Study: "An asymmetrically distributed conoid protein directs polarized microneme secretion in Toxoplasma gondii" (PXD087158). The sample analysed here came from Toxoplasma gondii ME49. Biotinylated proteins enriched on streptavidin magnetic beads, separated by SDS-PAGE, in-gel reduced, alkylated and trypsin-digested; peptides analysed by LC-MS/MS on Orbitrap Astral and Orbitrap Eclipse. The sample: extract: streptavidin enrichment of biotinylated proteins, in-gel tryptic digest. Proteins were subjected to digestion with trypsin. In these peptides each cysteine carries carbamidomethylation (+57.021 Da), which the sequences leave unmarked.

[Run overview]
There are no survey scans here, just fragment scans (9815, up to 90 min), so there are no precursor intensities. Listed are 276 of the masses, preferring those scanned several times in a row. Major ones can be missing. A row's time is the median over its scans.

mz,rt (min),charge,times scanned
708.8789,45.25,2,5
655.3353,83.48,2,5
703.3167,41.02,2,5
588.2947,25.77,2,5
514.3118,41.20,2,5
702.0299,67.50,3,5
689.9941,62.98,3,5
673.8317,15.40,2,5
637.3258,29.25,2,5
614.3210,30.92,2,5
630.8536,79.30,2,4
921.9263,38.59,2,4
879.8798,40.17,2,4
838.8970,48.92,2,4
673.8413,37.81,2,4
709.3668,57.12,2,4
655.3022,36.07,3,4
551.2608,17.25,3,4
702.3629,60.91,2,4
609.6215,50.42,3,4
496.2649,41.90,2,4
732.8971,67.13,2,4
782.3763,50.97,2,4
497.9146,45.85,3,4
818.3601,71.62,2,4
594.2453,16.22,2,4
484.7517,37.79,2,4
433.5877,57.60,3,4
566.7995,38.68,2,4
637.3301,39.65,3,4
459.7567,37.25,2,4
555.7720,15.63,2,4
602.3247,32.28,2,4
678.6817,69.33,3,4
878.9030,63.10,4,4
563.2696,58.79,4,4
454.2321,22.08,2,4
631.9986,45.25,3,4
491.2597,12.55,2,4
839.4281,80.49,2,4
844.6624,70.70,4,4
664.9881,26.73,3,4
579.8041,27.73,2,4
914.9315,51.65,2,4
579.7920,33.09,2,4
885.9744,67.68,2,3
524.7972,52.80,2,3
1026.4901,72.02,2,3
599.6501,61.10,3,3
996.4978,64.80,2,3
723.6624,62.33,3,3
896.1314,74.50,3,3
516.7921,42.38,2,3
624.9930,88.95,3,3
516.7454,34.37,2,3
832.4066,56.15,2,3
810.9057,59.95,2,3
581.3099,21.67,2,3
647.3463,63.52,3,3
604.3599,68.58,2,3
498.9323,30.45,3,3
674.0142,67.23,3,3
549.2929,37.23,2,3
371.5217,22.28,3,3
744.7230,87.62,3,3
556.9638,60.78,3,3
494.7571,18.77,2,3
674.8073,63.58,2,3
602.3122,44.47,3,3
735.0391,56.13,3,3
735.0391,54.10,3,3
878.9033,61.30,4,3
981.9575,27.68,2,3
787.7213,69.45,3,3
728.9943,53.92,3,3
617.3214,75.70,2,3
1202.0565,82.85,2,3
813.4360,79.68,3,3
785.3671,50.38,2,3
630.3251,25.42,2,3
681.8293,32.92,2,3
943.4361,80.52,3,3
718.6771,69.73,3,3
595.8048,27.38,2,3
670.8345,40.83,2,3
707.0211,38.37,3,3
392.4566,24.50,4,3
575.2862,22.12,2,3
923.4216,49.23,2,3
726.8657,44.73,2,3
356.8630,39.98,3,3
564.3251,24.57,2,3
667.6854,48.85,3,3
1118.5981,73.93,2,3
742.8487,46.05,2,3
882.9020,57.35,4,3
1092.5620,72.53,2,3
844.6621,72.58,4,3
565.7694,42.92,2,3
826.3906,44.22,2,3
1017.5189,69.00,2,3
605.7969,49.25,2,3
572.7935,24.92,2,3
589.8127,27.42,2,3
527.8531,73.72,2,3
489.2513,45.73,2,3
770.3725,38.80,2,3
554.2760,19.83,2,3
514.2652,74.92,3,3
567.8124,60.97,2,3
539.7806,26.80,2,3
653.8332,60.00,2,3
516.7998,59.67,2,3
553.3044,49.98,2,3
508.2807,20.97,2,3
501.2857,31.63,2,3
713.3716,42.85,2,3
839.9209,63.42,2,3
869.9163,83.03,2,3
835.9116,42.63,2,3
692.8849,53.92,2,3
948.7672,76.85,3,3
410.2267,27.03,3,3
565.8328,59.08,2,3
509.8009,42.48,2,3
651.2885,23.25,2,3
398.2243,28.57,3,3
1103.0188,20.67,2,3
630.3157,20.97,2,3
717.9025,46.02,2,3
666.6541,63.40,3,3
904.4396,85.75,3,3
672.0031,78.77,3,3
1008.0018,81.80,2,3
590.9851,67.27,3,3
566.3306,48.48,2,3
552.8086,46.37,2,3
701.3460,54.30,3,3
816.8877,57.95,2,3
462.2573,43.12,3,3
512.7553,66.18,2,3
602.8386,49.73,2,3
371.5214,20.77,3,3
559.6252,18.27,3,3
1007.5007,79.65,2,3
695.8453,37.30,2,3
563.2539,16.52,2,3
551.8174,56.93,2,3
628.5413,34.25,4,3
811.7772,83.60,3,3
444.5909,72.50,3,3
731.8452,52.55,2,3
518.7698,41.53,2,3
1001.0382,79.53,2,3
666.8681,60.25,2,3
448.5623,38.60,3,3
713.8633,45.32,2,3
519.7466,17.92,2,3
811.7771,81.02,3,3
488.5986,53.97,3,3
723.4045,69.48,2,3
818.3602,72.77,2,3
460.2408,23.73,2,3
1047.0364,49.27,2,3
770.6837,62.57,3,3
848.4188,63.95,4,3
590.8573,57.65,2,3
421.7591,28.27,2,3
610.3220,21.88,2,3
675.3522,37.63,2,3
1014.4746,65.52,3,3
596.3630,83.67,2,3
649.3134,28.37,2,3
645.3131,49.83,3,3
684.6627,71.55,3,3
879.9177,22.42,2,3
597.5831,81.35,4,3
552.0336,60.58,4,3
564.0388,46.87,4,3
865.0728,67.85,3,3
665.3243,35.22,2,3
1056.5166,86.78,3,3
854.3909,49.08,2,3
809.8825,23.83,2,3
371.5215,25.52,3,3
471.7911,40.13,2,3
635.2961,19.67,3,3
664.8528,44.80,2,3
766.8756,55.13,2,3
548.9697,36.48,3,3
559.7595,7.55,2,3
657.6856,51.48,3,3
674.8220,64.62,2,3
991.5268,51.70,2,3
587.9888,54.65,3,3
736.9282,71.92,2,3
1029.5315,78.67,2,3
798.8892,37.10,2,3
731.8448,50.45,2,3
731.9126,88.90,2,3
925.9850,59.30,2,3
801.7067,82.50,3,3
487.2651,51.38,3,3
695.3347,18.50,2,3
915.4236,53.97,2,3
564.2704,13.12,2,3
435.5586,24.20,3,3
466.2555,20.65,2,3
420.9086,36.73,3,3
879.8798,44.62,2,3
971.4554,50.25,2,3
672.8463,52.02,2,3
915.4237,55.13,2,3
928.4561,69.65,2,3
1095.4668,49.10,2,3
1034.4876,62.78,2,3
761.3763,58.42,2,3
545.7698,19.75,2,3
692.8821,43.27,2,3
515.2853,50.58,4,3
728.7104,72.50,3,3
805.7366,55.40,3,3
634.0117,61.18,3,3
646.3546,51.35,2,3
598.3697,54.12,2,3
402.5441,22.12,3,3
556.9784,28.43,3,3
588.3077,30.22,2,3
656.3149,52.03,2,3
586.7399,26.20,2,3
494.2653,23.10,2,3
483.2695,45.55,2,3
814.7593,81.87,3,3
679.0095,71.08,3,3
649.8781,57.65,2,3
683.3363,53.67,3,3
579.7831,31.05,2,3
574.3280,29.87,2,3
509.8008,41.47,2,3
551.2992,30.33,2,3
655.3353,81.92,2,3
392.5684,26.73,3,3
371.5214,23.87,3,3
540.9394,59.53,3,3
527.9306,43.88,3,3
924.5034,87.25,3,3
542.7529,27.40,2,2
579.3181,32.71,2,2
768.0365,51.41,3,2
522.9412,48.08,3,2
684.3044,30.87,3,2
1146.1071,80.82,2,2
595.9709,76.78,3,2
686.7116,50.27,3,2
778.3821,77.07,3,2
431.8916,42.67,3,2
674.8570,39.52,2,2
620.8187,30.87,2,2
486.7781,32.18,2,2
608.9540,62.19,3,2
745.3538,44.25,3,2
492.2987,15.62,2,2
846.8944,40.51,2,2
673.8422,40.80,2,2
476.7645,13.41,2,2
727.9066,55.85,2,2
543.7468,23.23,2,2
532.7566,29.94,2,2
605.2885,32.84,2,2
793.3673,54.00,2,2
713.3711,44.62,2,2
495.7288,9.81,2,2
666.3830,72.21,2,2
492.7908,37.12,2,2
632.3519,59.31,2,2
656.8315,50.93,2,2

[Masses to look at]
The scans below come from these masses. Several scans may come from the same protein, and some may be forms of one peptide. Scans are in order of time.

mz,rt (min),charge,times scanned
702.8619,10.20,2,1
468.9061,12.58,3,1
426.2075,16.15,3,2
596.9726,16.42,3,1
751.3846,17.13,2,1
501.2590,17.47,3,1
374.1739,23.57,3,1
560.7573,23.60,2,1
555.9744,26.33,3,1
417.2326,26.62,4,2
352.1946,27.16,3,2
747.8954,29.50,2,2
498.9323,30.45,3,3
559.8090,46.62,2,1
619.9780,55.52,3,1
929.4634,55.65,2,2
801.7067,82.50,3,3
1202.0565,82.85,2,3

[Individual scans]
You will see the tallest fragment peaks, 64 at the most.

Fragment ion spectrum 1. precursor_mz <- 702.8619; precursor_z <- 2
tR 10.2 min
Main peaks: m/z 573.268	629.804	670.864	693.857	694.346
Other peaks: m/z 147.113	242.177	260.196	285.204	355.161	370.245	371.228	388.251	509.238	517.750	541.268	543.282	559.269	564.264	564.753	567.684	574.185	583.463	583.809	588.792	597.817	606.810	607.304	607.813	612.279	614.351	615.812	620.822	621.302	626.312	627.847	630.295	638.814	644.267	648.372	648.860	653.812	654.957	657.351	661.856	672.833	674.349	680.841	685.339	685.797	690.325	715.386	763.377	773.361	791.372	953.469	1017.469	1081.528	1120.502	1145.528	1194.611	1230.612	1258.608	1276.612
Putative peptide: KREEM(ox)TPEQLK
Estimated confidence: 99%
What each peak is: y1 at 147.113 | y2 at 260.196 | b2 at 285.204 | int(PEQ) at 355.161 | y3-H2O at 370.245 | y3-NH3 at 371.228 | y3 at 388.251 | b8++ at 509.238 | b4 at 543.282 | b9-H2O++ at 564.264 | b9-NH3++ at 564.753 | b9++ at 573.268 | y5 at 614.351 | b10-NH3++ at 621.302 | b10++ at 629.804 | y10-NH3++ at 630.295 | y10++ at 638.814 | precursor-CH4SO++ at 670.864 | b5 at 690.325 | precursor-H2O++ at 693.857 | precursor-NH3++ at 694.346 | a6 at 763.377 | b6-H2O at 773.361 | b6 at 791.372 | b8-CH4SO at 953.469 | b8 at 1017.469 | b9-CH4SO at 1081.528 | b9 at 1145.528 | b10-CH4SO at 1194.611 | a10 at 1230.612 | b10 at 1258.608 | y10 at 1276.612

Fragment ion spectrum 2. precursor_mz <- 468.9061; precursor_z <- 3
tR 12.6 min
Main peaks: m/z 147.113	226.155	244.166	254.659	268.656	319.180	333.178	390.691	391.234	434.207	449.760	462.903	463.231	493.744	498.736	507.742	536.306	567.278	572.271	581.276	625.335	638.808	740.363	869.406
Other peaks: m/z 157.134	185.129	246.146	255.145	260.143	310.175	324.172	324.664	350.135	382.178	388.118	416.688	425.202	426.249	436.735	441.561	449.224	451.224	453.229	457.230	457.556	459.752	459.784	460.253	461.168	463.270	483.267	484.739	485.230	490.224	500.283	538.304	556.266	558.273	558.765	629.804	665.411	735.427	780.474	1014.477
Putative peptide: KRGGHEDSFFPK
Estimated confidence: 99%
What each peak is: y1 at 147.113 | y2-H2O at 226.155 | y2 at 244.166 | b5-NH3++ at 260.143 | b5++ at 268.656 | b6-H2O++ at 324.172 | b6-NH3++ at 324.664 | b6++ at 333.178 | int(DSF) at 350.135 | b7-NH3++ at 382.178 | b7++ at 390.691 | y3 at 391.234 | b8-H2O++ at 425.202 | b8++ at 434.207 | precursor-H2O+++ at 462.903 | precursor-NH3+++ at 463.231 | b9-H2O++ at 498.736 | b9++ at 507.742 | b5 at 536.306 | y4 at 538.304 | b10-H2O++ at 572.271 | b10++ at 581.276 | y5 at 625.335 | b11++ at 629.804 | y11++ at 638.808 | y6 at 740.363 | y7 at 869.406 | b9 at 1014.477

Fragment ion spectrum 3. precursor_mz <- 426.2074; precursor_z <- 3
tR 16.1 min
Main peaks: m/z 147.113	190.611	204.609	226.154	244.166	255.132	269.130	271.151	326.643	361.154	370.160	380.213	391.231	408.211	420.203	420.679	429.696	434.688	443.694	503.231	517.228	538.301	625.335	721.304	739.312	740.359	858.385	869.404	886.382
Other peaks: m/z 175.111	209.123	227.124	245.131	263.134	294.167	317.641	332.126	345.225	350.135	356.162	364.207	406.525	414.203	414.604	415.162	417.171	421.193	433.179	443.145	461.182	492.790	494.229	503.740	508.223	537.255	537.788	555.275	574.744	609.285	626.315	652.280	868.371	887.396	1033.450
Compared with scan 2, the neutral mass is about 128.10 Da lighter. Shared peaks include scan 2's y1, y2, y3, y4, y5, y6 and y7. Moved by the same mass, divided by the ion's charge: scan 2's b5 to 408.211 (b4 here), b5++ to 204.609 (b4++ here), b6++ to 269.130 (b5++ here), b7++ to 326.643 (b6++ here), b8++ to 370.160 (b7++ here).
Putative peptide: RGGHEDSFFPK
Estimated confidence: 99%
What each peak is: y1 at 147.113 | b4++ at 204.609 | y2-H2O at 226.154 | y2 at 244.166 | int(FP) at 245.131 | b5++ at 269.130 | b3 at 271.151 | b6-H2O++ at 317.641 | b6++ at 326.643 | int(DSF-H2O) at 332.126 | int(DSF) at 350.135 | b7-H2O++ at 361.154 | b7++ at 370.160 | a4 at 380.213 | y3 at 391.231 | b4 at 408.211 | precursor-H2O+++ at 420.203 | b8-H2O++ at 434.688 | b8++ at 443.694 | y8++ at 503.740 | b9-H2O++ at 508.223 | b9++ at 517.228 | b5 at 537.255 | y4 at 538.301 | y5 at 625.335 | b6 at 652.280 | b7-H2O at 721.304 | b7 at 739.312 | y6 at 740.359 | a8 at 858.385 | b8-H2O at 868.371 | y7 at 869.404 | b8 at 886.382 | b9 at 1033.450

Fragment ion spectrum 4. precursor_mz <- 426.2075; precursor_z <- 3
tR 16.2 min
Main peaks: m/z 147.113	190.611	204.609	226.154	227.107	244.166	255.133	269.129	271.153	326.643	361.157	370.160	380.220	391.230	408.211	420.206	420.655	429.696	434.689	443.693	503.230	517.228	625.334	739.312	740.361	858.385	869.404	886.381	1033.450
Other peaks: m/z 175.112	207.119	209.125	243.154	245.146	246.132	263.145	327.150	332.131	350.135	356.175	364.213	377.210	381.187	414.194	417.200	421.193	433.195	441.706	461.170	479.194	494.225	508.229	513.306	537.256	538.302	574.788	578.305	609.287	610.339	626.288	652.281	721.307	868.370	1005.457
Same precursor as scan 3 and at about the same time. Shared peaks include that scan's b9++, y1, y2, y3, y4, y5, y6 and y7.
Putative peptide: RGGHEDSFFPK
Estimated confidence: 99%
What each peak is: y1 at 147.113 | b4++ at 204.609 | y2-H2O at 226.154 | a3 at 243.154 | y2 at 244.166 | b5++ at 269.129 | b3 at 271.153 | b6++ at 326.643 | int(DSF) at 350.135 | b7-H2O++ at 361.157 | b7++ at 370.160 | y3 at 391.230 | b4 at 408.211 | precursor-H2O+++ at 420.206 | b8-H2O++ at 434.689 | b8++ at 443.693 | b9++ at 517.228 | b5 at 537.256 | y4 at 538.302 | y5 at 625.334 | b6 at 652.281 | b7-H2O at 721.307 | b7 at 739.312 | y6 at 740.361 | a8 at 858.385 | b8-H2O at 868.370 | y7 at 869.404 | b8 at 886.381 | a9 at 1005.457 | b9 at 1033.450

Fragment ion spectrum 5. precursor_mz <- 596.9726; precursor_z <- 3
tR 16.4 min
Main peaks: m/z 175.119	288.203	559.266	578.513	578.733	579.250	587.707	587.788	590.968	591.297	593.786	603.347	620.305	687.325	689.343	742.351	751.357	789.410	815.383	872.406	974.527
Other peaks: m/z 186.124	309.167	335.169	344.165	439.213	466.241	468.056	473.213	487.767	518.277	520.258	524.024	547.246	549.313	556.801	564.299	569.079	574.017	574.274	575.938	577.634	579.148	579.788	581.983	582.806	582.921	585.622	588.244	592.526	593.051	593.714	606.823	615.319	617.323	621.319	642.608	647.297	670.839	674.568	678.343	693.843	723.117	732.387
Putative peptide: MREAAQQGKGESLDLR
Estimated confidence: 99%
What each peak is: y1 at 175.119 | int(GK) at 186.124 | y2 at 288.203 | b6++ at 344.165 | y9++ at 487.767 | b10-H2O++ at 520.258 | b5 at 559.266 | precursor-H2O+++ at 590.968 | precursor-NH3+++ at 591.297 | b11++ at 593.786 | y5 at 603.347 | y11-H2O++ at 606.823 | y13-NH3++ at 678.343 | b6 at 687.325 | b13++ at 693.843 | y6 at 732.387 | b14-H2O++ at 742.351 | b14++ at 751.357 | y7 at 789.410 | b7 at 815.383 | b8 at 872.406 | y9 at 974.527

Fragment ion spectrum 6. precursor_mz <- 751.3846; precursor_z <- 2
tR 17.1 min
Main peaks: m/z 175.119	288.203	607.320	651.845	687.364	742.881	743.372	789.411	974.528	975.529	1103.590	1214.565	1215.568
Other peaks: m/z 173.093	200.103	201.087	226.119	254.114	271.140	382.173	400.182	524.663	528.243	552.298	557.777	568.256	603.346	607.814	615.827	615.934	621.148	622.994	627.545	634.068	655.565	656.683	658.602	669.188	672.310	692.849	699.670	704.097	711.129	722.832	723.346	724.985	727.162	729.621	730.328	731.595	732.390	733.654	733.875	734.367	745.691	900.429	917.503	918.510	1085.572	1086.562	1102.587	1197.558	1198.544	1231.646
Against scan 5, this peptide measures about 287.14 Da lighter. The peaks in common include that scan's y1, y2, y5, y6, y7 and y9. Shifted by that mass: scan 5's b6 to 400.182 (b4 here), b7 to 528.243 (b5 here).
Putative peptide: EAAQQGKGESLDLR
Estimated confidence: 99%
What each peak is: a2 at 173.093 | y1 at 175.119 | int(AQ) at 200.103 | b2 at 201.087 | b3-H2O at 254.114 | int(AAQ) at 271.140 | y2 at 288.203 | b4-H2O at 382.173 | b4 at 400.182 | b5 at 528.243 | y5 at 603.346 | y11++ at 615.827 | y6 at 732.390 | y7 at 789.411 | y8 at 917.503 | y9 at 974.528 | y10 at 1102.587 | b12 at 1214.565

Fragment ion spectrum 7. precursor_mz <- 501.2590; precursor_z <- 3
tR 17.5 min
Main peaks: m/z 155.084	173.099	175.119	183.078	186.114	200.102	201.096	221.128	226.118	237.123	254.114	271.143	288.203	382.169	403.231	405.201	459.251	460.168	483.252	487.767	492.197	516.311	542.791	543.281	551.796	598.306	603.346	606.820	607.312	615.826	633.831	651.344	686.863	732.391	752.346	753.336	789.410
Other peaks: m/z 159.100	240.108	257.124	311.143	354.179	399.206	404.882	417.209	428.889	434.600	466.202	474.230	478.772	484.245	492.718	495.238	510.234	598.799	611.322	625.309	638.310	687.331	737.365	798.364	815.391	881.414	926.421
The same neutral mass as scan 6, at another charge and at about the same time. Shared peaks include that scan's y1, y2, y5, y6, y7 and y11++.
Putative peptide: EAAQQGKGESLDLR
Estimated confidence: 99%
What each peak is: y1 at 175.119 | b2-H2O at 183.078 | int(AQ) at 200.102 | b3-H2O at 254.114 | int(QQ) at 257.124 | y2 at 288.203 | b4-H2O at 382.169 | y3 at 403.231 | y9++ at 487.767 | b5-H2O at 510.234 | y4 at 516.311 | y10-H2O++ at 542.791 | y10-NH3++ at 543.281 | y10++ at 551.796 | y5 at 603.346 | y11-H2O++ at 606.820 | y11-NH3++ at 607.312 | y11++ at 615.826 | y12++ at 651.344 | y13++ at 686.863 | y6 at 732.391 | y7 at 789.410 | b9-H2O at 881.414

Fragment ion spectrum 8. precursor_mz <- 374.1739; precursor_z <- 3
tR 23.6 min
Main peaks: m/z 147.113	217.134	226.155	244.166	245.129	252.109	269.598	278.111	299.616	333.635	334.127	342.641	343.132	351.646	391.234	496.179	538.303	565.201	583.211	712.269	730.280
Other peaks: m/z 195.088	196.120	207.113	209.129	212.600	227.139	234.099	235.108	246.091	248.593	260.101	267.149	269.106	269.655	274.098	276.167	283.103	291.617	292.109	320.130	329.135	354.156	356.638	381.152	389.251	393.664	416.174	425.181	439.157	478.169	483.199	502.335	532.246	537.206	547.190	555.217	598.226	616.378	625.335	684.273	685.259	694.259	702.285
Relative to scan 3, this peptide measures about 156.10 Da lighter. Shared peaks include scan 3's y1, y2, y3, y4 and y5. Shifted by that mass, divided by the ion's charge: scan 3's b4 to 252.109 (b3 here), b5 to 381.152 (b4 here), b6 to 496.179 (b5 here), b6++ to 248.593 (b5++ here), b7 to 583.211 (b6 here).
Putative peptide: GGHEDSFFPK
Estimated confidence: 99%
What each peak is: y1 at 147.113 | int(GH) at 195.088 | y3++ at 196.120 | int(SF-CO) at 207.113 | int(FP-CO) at 217.134 | y2-H2O at 226.155 | y2-NH3 at 227.139 | b3-H2O at 234.099 | int(SF) at 235.108 | y2 at 244.166 | int(FP) at 245.129 | b5++ at 248.593 | b3 at 252.109 | y4++ at 269.655 | b6-H2O++ at 283.103 | b6++ at 292.109 | b7-H2O++ at 356.638 | b4 at 381.152 | y3 at 391.234 | int(GHED) at 439.157 | b5-H2O at 478.169 | b5 at 496.179 | y9++ at 532.246 | y4 at 538.303 | a6 at 555.217 | b6-H2O at 565.201 | b6 at 583.211 | y5 at 625.335 | a7 at 702.285 | b7-H2O at 712.269 | b7 at 730.280

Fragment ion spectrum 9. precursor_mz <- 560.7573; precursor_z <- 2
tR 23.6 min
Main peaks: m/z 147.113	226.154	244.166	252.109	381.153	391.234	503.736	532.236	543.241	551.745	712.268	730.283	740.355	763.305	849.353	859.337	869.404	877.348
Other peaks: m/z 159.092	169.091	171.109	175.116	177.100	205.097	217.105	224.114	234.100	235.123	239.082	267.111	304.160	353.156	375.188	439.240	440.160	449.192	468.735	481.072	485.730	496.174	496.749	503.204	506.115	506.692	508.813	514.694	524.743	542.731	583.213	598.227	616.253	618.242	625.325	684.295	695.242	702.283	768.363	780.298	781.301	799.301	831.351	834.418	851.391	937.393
Same neutral mass as scan 8, in a different charge state and at about the same time. The peaks in common include that scan's b4, b5, b6, b7, y1, y2, y3 and y5.
Putative peptide: GGHEDSFFPK
Estimated confidence: 99%
What each peak is: y1 at 147.113 | a3 at 224.114 | y2-H2O at 226.154 | b3-H2O at 234.100 | y2 at 244.166 | b3 at 252.109 | int(HE) at 267.111 | y5-H2O++ at 304.160 | a4 at 353.156 | b4 at 381.153 | y3 at 391.234 | b5 at 496.174 | y8++ at 503.736 | precursor-H2O++ at 551.745 | b6 at 583.213 | y5 at 625.325 | a7 at 702.283 | b7-H2O at 712.268 | b7 at 730.283 | y6 at 740.355 | a8 at 849.353 | y7-H2O at 851.391 | b8-H2O at 859.337 | y7 at 869.404 | b8 at 877.348

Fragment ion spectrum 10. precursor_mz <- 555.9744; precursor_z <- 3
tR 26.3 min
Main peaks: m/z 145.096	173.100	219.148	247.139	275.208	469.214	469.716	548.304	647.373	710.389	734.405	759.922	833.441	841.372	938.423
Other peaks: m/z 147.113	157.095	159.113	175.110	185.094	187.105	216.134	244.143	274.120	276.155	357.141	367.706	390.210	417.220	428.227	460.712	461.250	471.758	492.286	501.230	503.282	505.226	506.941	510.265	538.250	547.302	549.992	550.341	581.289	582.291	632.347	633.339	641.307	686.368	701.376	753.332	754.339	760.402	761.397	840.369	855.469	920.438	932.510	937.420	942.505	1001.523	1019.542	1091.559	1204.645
Putative peptide: FVSKIEEVSVSADKK
Estimated confidence: 99%
What each peak is: y1 at 147.113 | y3-NH3++ at 187.105 | int(SK) at 216.134 | a2 at 219.148 | y2 at 275.208 | y7++ at 367.706 | b7++ at 417.220 | y5 at 548.304 | y6 at 647.373 | y13++ at 710.389 | y7 at 734.405 | y14++ at 759.922 | b14++ at 760.402 | b7 at 833.441 | b8 at 932.510 | b9-H2O at 1001.523 | b9 at 1019.542 | y10 at 1091.559 | y11 at 1204.645
Looks chimeric with: TAPSGDAMFGR, charge 2, m/z 555.26; its peaks: y5 at 581.289 | y7 at 753.332 | y8 at 840.369 | y9 at 937.420

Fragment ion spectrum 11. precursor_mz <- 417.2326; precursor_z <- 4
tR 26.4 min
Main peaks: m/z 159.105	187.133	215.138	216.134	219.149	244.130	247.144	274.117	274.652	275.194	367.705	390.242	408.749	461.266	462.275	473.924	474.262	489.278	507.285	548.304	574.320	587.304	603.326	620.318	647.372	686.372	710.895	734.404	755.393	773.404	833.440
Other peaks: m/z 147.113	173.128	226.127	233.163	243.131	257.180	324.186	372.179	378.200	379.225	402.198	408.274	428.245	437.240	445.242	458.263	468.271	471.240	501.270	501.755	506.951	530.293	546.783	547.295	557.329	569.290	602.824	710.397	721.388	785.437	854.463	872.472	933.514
Same neutral mass as scan 10, at another charge and at about the same time. Shared peaks include scan 10's b7, y1, y5, y6, y7, y7++ and y13++.
Putative peptide: FVSKIEEVSVSADKK
Estimated confidence: 99%
What each peak is: y1 at 147.113 | int(SK) at 216.134 | a2 at 219.149 | int(DK) at 244.130 | b2 at 247.144 | y5++ at 274.652 | y6++ at 324.186 | y7++ at 367.705 | int(IEE) at 372.179 | int(SADK) at 402.198 | b4-NH3 at 445.242 | int(SKIE) at 458.263 | y4 at 461.266 | b4 at 462.275 | y13+++ at 473.924 | y13+++ 13C at 474.262 | b9-H2O++ at 501.270 | b9-NH3++ at 501.755 | y14+++ at 506.951 | y5-H2O at 530.293 | y5 at 548.304 | y11++ at 602.824 | b11++ at 603.326 | y6 at 647.372 | y13++ at 710.397 | y13++ 13C at 710.895 | y7 at 734.404 | b7 at 833.440

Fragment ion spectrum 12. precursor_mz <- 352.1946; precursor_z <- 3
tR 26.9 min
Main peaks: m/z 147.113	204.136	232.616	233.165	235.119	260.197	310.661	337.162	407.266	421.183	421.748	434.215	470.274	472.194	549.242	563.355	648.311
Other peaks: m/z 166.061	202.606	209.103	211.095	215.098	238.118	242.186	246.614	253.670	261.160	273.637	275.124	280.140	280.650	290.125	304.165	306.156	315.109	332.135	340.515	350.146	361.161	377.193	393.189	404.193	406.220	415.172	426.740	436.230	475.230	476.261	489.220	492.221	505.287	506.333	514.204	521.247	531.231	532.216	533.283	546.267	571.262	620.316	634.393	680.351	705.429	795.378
Putative peptide: DPHAAGVFLK
Estimated confidence: 99%
What each peak is: y1 at 147.113 | y3++ at 204.136 | int(HA) at 209.103 | b4++ at 211.095 | int(FL-CO) at 233.165 | int(PH) at 235.119 | y2-H2O at 242.186 | b5++ at 246.614 | y4++ at 253.670 | y2 at 260.197 | int(FL) at 261.160 | b6++ at 275.124 | int(HAA) at 280.140 | int(GVF) at 304.165 | int(PHA) at 306.156 | b3-H2O at 332.135 | int(HAAG) at 337.162 | b3 at 350.146 | int(PHAA) at 377.193 | a4 at 393.189 | y3 at 407.266 | b4 at 421.183 | y8++ at 421.748 | int(PHAAG) at 434.215 | y9++ at 470.274 | b5 at 492.221 | y4 at 506.333 | a6 at 521.247 | b6-H2O at 531.231 | int(PHAAGV) at 533.283 | b6 at 549.242 | y5 at 563.355 | a7 at 620.316 | y6 at 634.393 | b7 at 648.311 | y7 at 705.429 | b8 at 795.378

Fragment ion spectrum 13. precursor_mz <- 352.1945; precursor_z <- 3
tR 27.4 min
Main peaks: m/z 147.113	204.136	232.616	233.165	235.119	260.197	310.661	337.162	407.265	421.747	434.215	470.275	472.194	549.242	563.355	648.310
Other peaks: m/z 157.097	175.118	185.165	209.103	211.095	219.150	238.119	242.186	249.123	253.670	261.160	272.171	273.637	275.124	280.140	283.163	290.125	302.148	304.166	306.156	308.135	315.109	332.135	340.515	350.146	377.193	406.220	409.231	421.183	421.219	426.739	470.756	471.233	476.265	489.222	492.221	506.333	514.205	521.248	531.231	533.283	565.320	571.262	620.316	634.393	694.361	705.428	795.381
The same precursor as scan 12. Recurring here: scan 12's y3++, y4, y4++, y5, y6, y7, y8++ and y9++.
Putative peptide: DPHAAGVFLK
Estimated confidence: 99%
What each peak is: y1 at 147.113 | int(GV) at 157.097 | y3++ at 204.136 | int(HA) at 209.103 | b4++ at 211.095 | int(FL-CO) at 233.165 | int(PH) at 235.119 | y2-H2O at 242.186 | y4++ at 253.670 | y2 at 260.197 | int(FL) at 261.160 | b6++ at 275.124 | int(HAA) at 280.140 | int(GVF) at 304.166 | int(PHA) at 306.156 | b3-H2O at 332.135 | int(HAAG) at 337.162 | b3 at 350.146 | int(PHAA) at 377.193 | y3 at 407.265 | b4 at 421.183 | y8++ at 421.747 | int(PHAAG) at 434.215 | y9++ at 470.275 | b5 at 492.221 | y4 at 506.333 | a6 at 521.248 | b6-H2O at 531.231 | int(PHAAGV) at 533.283 | b6 at 549.242 | y5 at 563.355 | a7 at 620.316 | y6 at 634.393 | b7 at 648.310 | y7 at 705.428 | b8 at 795.381

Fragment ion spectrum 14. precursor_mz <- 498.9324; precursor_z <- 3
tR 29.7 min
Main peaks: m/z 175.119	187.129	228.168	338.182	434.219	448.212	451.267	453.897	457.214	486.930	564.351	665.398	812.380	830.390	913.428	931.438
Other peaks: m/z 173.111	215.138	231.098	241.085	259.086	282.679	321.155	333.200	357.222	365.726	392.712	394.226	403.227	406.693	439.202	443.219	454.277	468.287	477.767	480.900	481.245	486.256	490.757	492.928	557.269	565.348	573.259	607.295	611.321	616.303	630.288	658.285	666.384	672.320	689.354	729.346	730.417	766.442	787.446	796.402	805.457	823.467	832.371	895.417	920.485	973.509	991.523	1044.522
Putative peptide: VKEEADGTTLLYR
Estimated confidence: 99%
What each peak is: y1 at 175.119 | int(TL) at 215.138 | b2 at 228.168 | y4++ at 282.679 | y2-NH3 at 321.155 | y5++ at 333.200 | y2 at 338.182 | b8-H2O++ at 406.693 | y3 at 451.267 | b9-H2O++ at 457.214 | b4 at 486.256 | precursor-H2O+++ at 492.928 | y4 at 564.351 | y5 at 665.398 | b6 at 672.320 | y12-H2O++ at 689.354 | b7 at 729.346 | y6 at 766.442 | y7-H2O at 805.457 | b8-H2O at 812.380 | y7 at 823.467 | b8 at 830.390 | b9-H2O at 913.428 | y8-H2O at 920.485 | b9 at 931.438 | y9-H2O at 991.523 | b10 at 1044.522

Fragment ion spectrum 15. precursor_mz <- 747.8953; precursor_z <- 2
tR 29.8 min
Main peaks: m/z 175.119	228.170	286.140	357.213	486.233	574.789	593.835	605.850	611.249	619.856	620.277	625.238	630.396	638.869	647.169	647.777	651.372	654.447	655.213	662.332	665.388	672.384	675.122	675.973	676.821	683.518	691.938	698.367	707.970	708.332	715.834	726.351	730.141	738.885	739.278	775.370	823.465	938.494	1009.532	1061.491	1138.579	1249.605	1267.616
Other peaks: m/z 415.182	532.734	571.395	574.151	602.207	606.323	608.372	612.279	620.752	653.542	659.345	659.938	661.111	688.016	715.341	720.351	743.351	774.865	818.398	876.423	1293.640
Same neutral mass as scan 14, in a different charge state and at about the same time. Shared peaks include that scan's b2, y1 and y7.
Putative peptide: VKEEADGTTLLYR
Estimated confidence: 99%
What each peak is: y1 at 175.119 | b2 at 228.170 | b3 at 357.213 | y12++ at 698.367 | precursor-H2O++ at 738.885 | y7 at 823.465 | y8 at 938.494 | y9 at 1009.532 | y10 at 1138.579 | y11-H2O at 1249.605 | y11 at 1267.616

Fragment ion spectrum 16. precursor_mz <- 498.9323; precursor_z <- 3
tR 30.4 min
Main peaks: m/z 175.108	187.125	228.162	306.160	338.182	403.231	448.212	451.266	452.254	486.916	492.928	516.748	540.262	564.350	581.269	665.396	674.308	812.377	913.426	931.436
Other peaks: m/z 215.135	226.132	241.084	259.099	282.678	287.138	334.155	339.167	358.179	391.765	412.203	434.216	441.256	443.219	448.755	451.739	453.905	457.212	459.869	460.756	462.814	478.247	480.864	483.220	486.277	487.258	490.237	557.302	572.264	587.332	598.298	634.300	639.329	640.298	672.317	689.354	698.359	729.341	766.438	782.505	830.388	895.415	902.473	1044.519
The same precursor as scan 14. Recurring here: that scan's b9, b10, y2, y3, y4, y4++, y5 and y6.
Putative peptide: VKEEADGTTLLYR
Estimated confidence: 99%
What each peak is: y4++ at 282.678 | y2 at 338.182 | y7-H2O++ at 403.231 | y3 at 451.266 | b9-H2O++ at 457.212 | precursor-H2O+++ at 492.928 | b5-NH3 at 540.262 | y4 at 564.350 | y5 at 665.396 | b6 at 672.317 | y12-H2O++ at 689.354 | y12++ at 698.359 | b7 at 729.341 | y6 at 766.438 | b8-H2O at 812.377 | b8 at 830.388 | b9-H2O at 913.426 | b9 at 931.436 | b10 at 1044.519

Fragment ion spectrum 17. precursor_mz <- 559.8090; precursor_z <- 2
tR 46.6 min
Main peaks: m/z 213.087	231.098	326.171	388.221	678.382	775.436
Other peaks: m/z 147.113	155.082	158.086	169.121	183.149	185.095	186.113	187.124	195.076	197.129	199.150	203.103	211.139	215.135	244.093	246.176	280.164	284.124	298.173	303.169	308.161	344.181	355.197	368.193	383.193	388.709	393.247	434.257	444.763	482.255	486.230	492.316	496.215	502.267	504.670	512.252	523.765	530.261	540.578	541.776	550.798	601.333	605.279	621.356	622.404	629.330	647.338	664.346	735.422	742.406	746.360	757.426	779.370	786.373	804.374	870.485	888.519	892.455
Putative peptide: ETLPGEVFVK
Estimated confidence: 99%
What each peak is: y1 at 147.113 | int(PG) at 155.082 | a2 at 203.103 | b2-H2O at 213.087 | b2 at 231.098 | int(PGE) at 284.124 | b3-H2O at 326.171 | b3 at 344.181 | int(PGEV) at 383.193 | y7++ at 388.221 | y3 at 393.247 | y8++ at 444.763 | y4 at 492.316 | int(PGEVF) at 530.261 | precursor-H2O++ at 550.798 | y5 at 621.356 | int(PGEVFV) at 629.330 | y6 at 678.382 | y7-H2O at 757.426 | y7 at 775.436 | y8 at 888.519

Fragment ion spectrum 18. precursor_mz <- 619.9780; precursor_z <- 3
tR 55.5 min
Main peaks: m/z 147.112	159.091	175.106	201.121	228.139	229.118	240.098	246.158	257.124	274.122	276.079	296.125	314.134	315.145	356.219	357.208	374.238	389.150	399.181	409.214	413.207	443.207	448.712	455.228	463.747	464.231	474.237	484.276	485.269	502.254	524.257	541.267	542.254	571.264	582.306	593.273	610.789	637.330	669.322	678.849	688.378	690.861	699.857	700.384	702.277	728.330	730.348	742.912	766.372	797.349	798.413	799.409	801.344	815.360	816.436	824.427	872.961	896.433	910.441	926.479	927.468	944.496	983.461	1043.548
Putative peptide: LCDIPESVQQWQQVK
Estimated confidence: 99%
What each peak is: y1 at 147.112 | immonium W at 159.091 | int(DI-CO) at 201.121 | int(DI) at 229.118 | int(QQ) at 257.124 | b2 at 274.122 | int(PES-H2O) at 296.125 | int(PES) at 314.134 | int(QW) at 315.145 | y3 at 374.238 | b3 at 389.150 | int(QQW) at 443.207 | y4-NH3 at 485.269 | int(QQWQ) at 571.264 | int(PESVQQ) at 669.322 | y11++ at 678.849 | y5 at 688.378 | b6 at 728.330 | b7-H2O at 797.349 | y6-NH3 at 799.409 | b7 at 815.360 | y6 at 816.436 | y7-NH3 at 927.468 | y7 at 944.496

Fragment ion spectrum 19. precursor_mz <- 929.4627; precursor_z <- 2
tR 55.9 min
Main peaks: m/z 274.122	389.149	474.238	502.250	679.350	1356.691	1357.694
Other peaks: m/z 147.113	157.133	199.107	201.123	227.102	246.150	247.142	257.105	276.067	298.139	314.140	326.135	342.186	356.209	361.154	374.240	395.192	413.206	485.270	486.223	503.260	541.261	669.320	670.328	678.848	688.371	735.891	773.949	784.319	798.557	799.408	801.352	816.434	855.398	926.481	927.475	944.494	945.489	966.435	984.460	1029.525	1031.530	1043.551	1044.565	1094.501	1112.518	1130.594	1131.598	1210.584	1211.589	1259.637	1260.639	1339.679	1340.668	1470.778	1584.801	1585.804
Same neutral mass as scan 18, in a different charge state and at about the same time. Shared peaks include that scan's b2, b3, y1, y3, y5, y6, y7 and y11++.
Putative peptide: LCDIPESVQQWQQVK
Estimated confidence: 99%
What each peak is: y1 at 147.113 | int(PE-CO) at 199.107 | int(PE) at 227.102 | b2 at 274.122 | int(CD) at 276.067 | a3 at 361.154 | y3 at 374.240 | b3 at 389.149 | y4-NH3 at 485.270 | int(PESVQ) at 541.261 | int(PESVQQ) at 669.320 | y11++ at 678.848 | y5 at 688.371 | y6-NH3 at 799.408 | y6 at 816.434 | y7-NH3 at 927.475 | y7 at 944.494 | y9 at 1130.594 | y10 at 1259.637 | y11 at 1356.691 | y13 at 1584.801

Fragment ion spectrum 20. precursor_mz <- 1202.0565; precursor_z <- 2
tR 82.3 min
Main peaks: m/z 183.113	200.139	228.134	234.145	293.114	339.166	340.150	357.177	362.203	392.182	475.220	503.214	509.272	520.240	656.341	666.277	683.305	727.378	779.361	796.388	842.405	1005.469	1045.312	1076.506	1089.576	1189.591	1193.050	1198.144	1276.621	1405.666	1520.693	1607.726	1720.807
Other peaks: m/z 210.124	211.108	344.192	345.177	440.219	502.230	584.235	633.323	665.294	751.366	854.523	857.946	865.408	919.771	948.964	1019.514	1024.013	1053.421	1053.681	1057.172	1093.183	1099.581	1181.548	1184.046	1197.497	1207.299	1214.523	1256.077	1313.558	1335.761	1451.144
Putative peptide: QVEYYLSDESLAYDAFFQSK
Estimated confidence: 99%
What each peak is: a2 at 200.139 | b2-H2O at 210.124 | b2-NH3 at 211.108 | b2 at 228.134 | y2 at 234.145 | int(EY) at 293.114 | b3-H2O at 339.166 | b3-NH3 at 340.150 | y3-H2O at 344.192 | y3-NH3 at 345.177 | b3 at 357.177 | y3 at 362.203 | int(VEY) at 392.182 | int(YYL) at 440.219 | b4-H2O at 502.230 | b4-NH3 at 503.214 | y4 at 509.272 | b4 at 520.240 | y5 at 656.341 | b5-H2O at 665.294 | b5-NH3 at 666.277 | b5 at 683.305 | y6 at 727.378 | b6-NH3 at 779.361 | b6 at 796.388 | y7 at 842.405 | b7-H2O at 865.408 | y8 at 1005.469 | y9 at 1076.506 | y10 at 1189.591 | precursor-H2O++ at 1193.050 | b10-NH3 at 1197.497 | b10 at 1214.523 | y11 at 1276.621 | y12 at 1405.666 | y13 at 1520.693 | y14 at 1607.726 | y15 at 1720.807

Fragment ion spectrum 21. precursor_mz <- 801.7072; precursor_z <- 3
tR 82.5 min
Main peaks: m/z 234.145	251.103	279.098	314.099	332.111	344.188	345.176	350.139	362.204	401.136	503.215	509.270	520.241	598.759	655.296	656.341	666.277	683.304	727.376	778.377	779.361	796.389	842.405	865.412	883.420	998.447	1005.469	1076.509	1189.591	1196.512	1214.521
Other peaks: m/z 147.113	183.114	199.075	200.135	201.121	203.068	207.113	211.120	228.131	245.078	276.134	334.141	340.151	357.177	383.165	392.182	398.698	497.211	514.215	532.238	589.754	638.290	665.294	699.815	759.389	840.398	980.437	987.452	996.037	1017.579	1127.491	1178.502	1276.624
The same neutral mass as scan 20, at another charge and at about the same time. The peaks in common include that scan's y4, y5, y6, y7, y8, y9, y10 and y11.
Putative peptide: QVEYYLSDESLAYDAFFQSK
Estimated confidence: 99%
What each peak is: y1 at 147.113 | int(SD) at 203.068 | y2 at 234.145 | int(DE) at 245.078 | int(YD-CO) at 251.103 | int(FQ) at 276.134 | int(YD) at 279.098 | int(SDE-H2O) at 314.099 | int(SDE) at 332.111 | int(DAF) at 334.141 | b3-NH3 at 340.151 | y3-NH3 at 345.176 | b3 at 357.177 | y3 at 362.204 | int(VEY) at 392.182 | b4-NH3 at 503.215 | y4 at 509.270 | b4 at 520.241 | y5 at 656.341 | b5-H2O at 665.294 | b5-NH3 at 666.277 | b5 at 683.304 | y6 at 727.376 | b6-H2O at 778.377 | b6-NH3 at 779.361 | b6 at 796.389 | y7 at 842.405 | b7-H2O at 865.412 | b7 at 883.420 | b8-H2O at 980.437 | y8-H2O at 987.452 | b8 at 998.447 | y8 at 1005.469 | y9 at 1076.509 | b9 at 1127.491 | y10 at 1189.591 | b10-H2O at 1196.512 | b10 at 1214.521 | y11 at 1276.624

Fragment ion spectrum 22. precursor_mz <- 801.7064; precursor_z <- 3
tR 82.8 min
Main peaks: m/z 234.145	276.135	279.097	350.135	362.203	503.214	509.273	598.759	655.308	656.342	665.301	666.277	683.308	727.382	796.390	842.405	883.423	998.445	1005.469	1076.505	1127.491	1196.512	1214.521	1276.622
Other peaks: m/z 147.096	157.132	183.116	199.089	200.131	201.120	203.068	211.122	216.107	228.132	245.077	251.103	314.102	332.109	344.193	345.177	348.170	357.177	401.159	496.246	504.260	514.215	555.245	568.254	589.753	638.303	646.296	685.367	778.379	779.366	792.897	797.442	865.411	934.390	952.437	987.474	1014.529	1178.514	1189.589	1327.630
Same neutral mass as scan 20, at another charge. The peaks in common include scan 20's y4, y5, y6, y7, y8, y9, y10 and y11.
Putative peptide: QVEYYLSDESLAYDAFFQSK
Estimated confidence: 99%
What each peak is: int(SD) at 203.068 | b2 at 228.132 | y2 at 234.145 | int(DE) at 245.077 | int(YD-CO) at 251.103 | int(FQ) at 276.135 | int(YD) at 279.097 | int(SDE) at 332.109 | y3-H2O at 344.193 | y3-NH3 at 345.177 | int(AYD) at 350.135 | b3 at 357.177 | y3 at 362.203 | b4-NH3 at 503.214 | y4 at 509.273 | int(VEYY) at 555.245 | a5 at 655.308 | y5 at 656.342 | b5-H2O at 665.301 | b5-NH3 at 666.277 | b5 at 683.308 | y6 at 727.382 | b6-H2O at 778.379 | b6-NH3 at 779.366 | b6 at 796.390 | y7 at 842.405 | b7-H2O at 865.411 | b7 at 883.423 | b8 at 998.445 | y8 at 1005.469 | y9 at 1076.505 | b9 at 1127.491 | y10 at 1189.589 | b10-H2O at 1196.512 | b10 at 1214.521 | y11 at 1276.622

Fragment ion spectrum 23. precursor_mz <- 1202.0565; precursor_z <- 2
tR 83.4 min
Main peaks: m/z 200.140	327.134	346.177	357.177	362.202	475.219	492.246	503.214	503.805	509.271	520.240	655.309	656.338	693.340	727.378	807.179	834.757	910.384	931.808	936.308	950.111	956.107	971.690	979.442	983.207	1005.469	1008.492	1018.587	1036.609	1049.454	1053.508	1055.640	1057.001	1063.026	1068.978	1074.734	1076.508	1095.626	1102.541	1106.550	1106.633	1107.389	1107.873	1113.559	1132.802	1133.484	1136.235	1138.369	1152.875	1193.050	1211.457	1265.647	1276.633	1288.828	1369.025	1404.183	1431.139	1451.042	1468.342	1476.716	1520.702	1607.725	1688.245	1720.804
The same precursor as scan 20. Recurring here: that scan's y5, y6, y8, y9, y11, y13, y14 and y15.
Putative peptide: QVEYYLSDESLAYDAFFQSK
Estimated confidence: 99%
What each peak is: a2 at 200.140 | b3 at 357.177 | y3 at 362.202 | y4-NH3 at 492.246 | b4-NH3 at 503.214 | y4 at 509.271 | b4 at 520.240 | y5 at 656.338 | y6 at 727.378 | y8 at 1005.469 | y9 at 1076.508 | precursor-H2O++ at 1193.050 | y11 at 1276.633 | y13 at 1520.702 | y14 at 1607.725 | y15 at 1720.804

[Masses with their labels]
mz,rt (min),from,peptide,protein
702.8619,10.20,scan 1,KREEM(ox)TPEQLK,HTH La-type RNA-binding domain-containing protein (S8G965)
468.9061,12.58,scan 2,KRGGHEDSFFPK,HTH La-type RNA-binding domain-containing protein (S8G965)
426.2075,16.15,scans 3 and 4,RGGHEDSFFPK,HTH La-type RNA-binding domain-containing protein (S8G965)
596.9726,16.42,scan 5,MREAAQQGKGESLDLR,HTH La-type RNA-binding domain-containing protein (S8G965)
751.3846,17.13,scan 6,EAAQQGKGESLDLR,HTH La-type RNA-binding domain-containing protein (S8G965)
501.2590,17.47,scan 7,EAAQQGKGESLDLR,HTH La-type RNA-binding domain-containing protein (S8G965)
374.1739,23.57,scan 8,GGHEDSFFPK,HTH La-type RNA-binding domain-containing protein (S8G965)
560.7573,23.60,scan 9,GGHEDSFFPK,HTH La-type RNA-binding domain-containing protein (S8G965)
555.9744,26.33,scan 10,FVSKIEEVSVSADKK,HTH La-type RNA-binding domain-containing protein (S8G965)
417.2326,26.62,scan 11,FVSKIEEVSVSADKK,HTH La-type RNA-binding domain-containing protein (S8G965)
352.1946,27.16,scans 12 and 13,DPHAAGVFLK,HTH La-type RNA-binding domain-containing protein (S8G965)
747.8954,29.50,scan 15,VKEEADGTTLLYR,HTH La-type RNA-binding domain-containing protein (S8G965)
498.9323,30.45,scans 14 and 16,VKEEADGTTLLYR,HTH La-type RNA-binding domain-containing protein (S8G965)
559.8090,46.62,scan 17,ETLPGEVFVK,HTH La-type RNA-binding domain-containing protein (S8G965)
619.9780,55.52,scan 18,LCDIPESVQQWQQVK,HTH La-type RNA-binding domain-containing protein (S8G965)
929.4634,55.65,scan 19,LCDIPESVQQWQQVK,HTH La-type RNA-binding domain-containing protein (S8G965)
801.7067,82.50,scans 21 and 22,QVEYYLSDESLAYDAFFQSK,HTH La-type RNA-binding domain-containing protein (S8G965)
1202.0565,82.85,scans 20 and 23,QVEYYLSDESLAYDAFFQSK,HTH La-type RNA-binding domain-containing protein (S8G965)

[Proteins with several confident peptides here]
- Scans 1, 2, 3, 4, 5, 6, 7, 8, 9, 10, 11, 12, 13, 14, 15, 16, 17, 18, 19, 20, 21, 22 and 23: 12 peptides of HTH La-type RNA-binding domain-containing protein (TGME49_268950, S8G965). These scans cover residues 55-77, 83-118, 148-160, 196-220 and 225-249 of its 543 residues.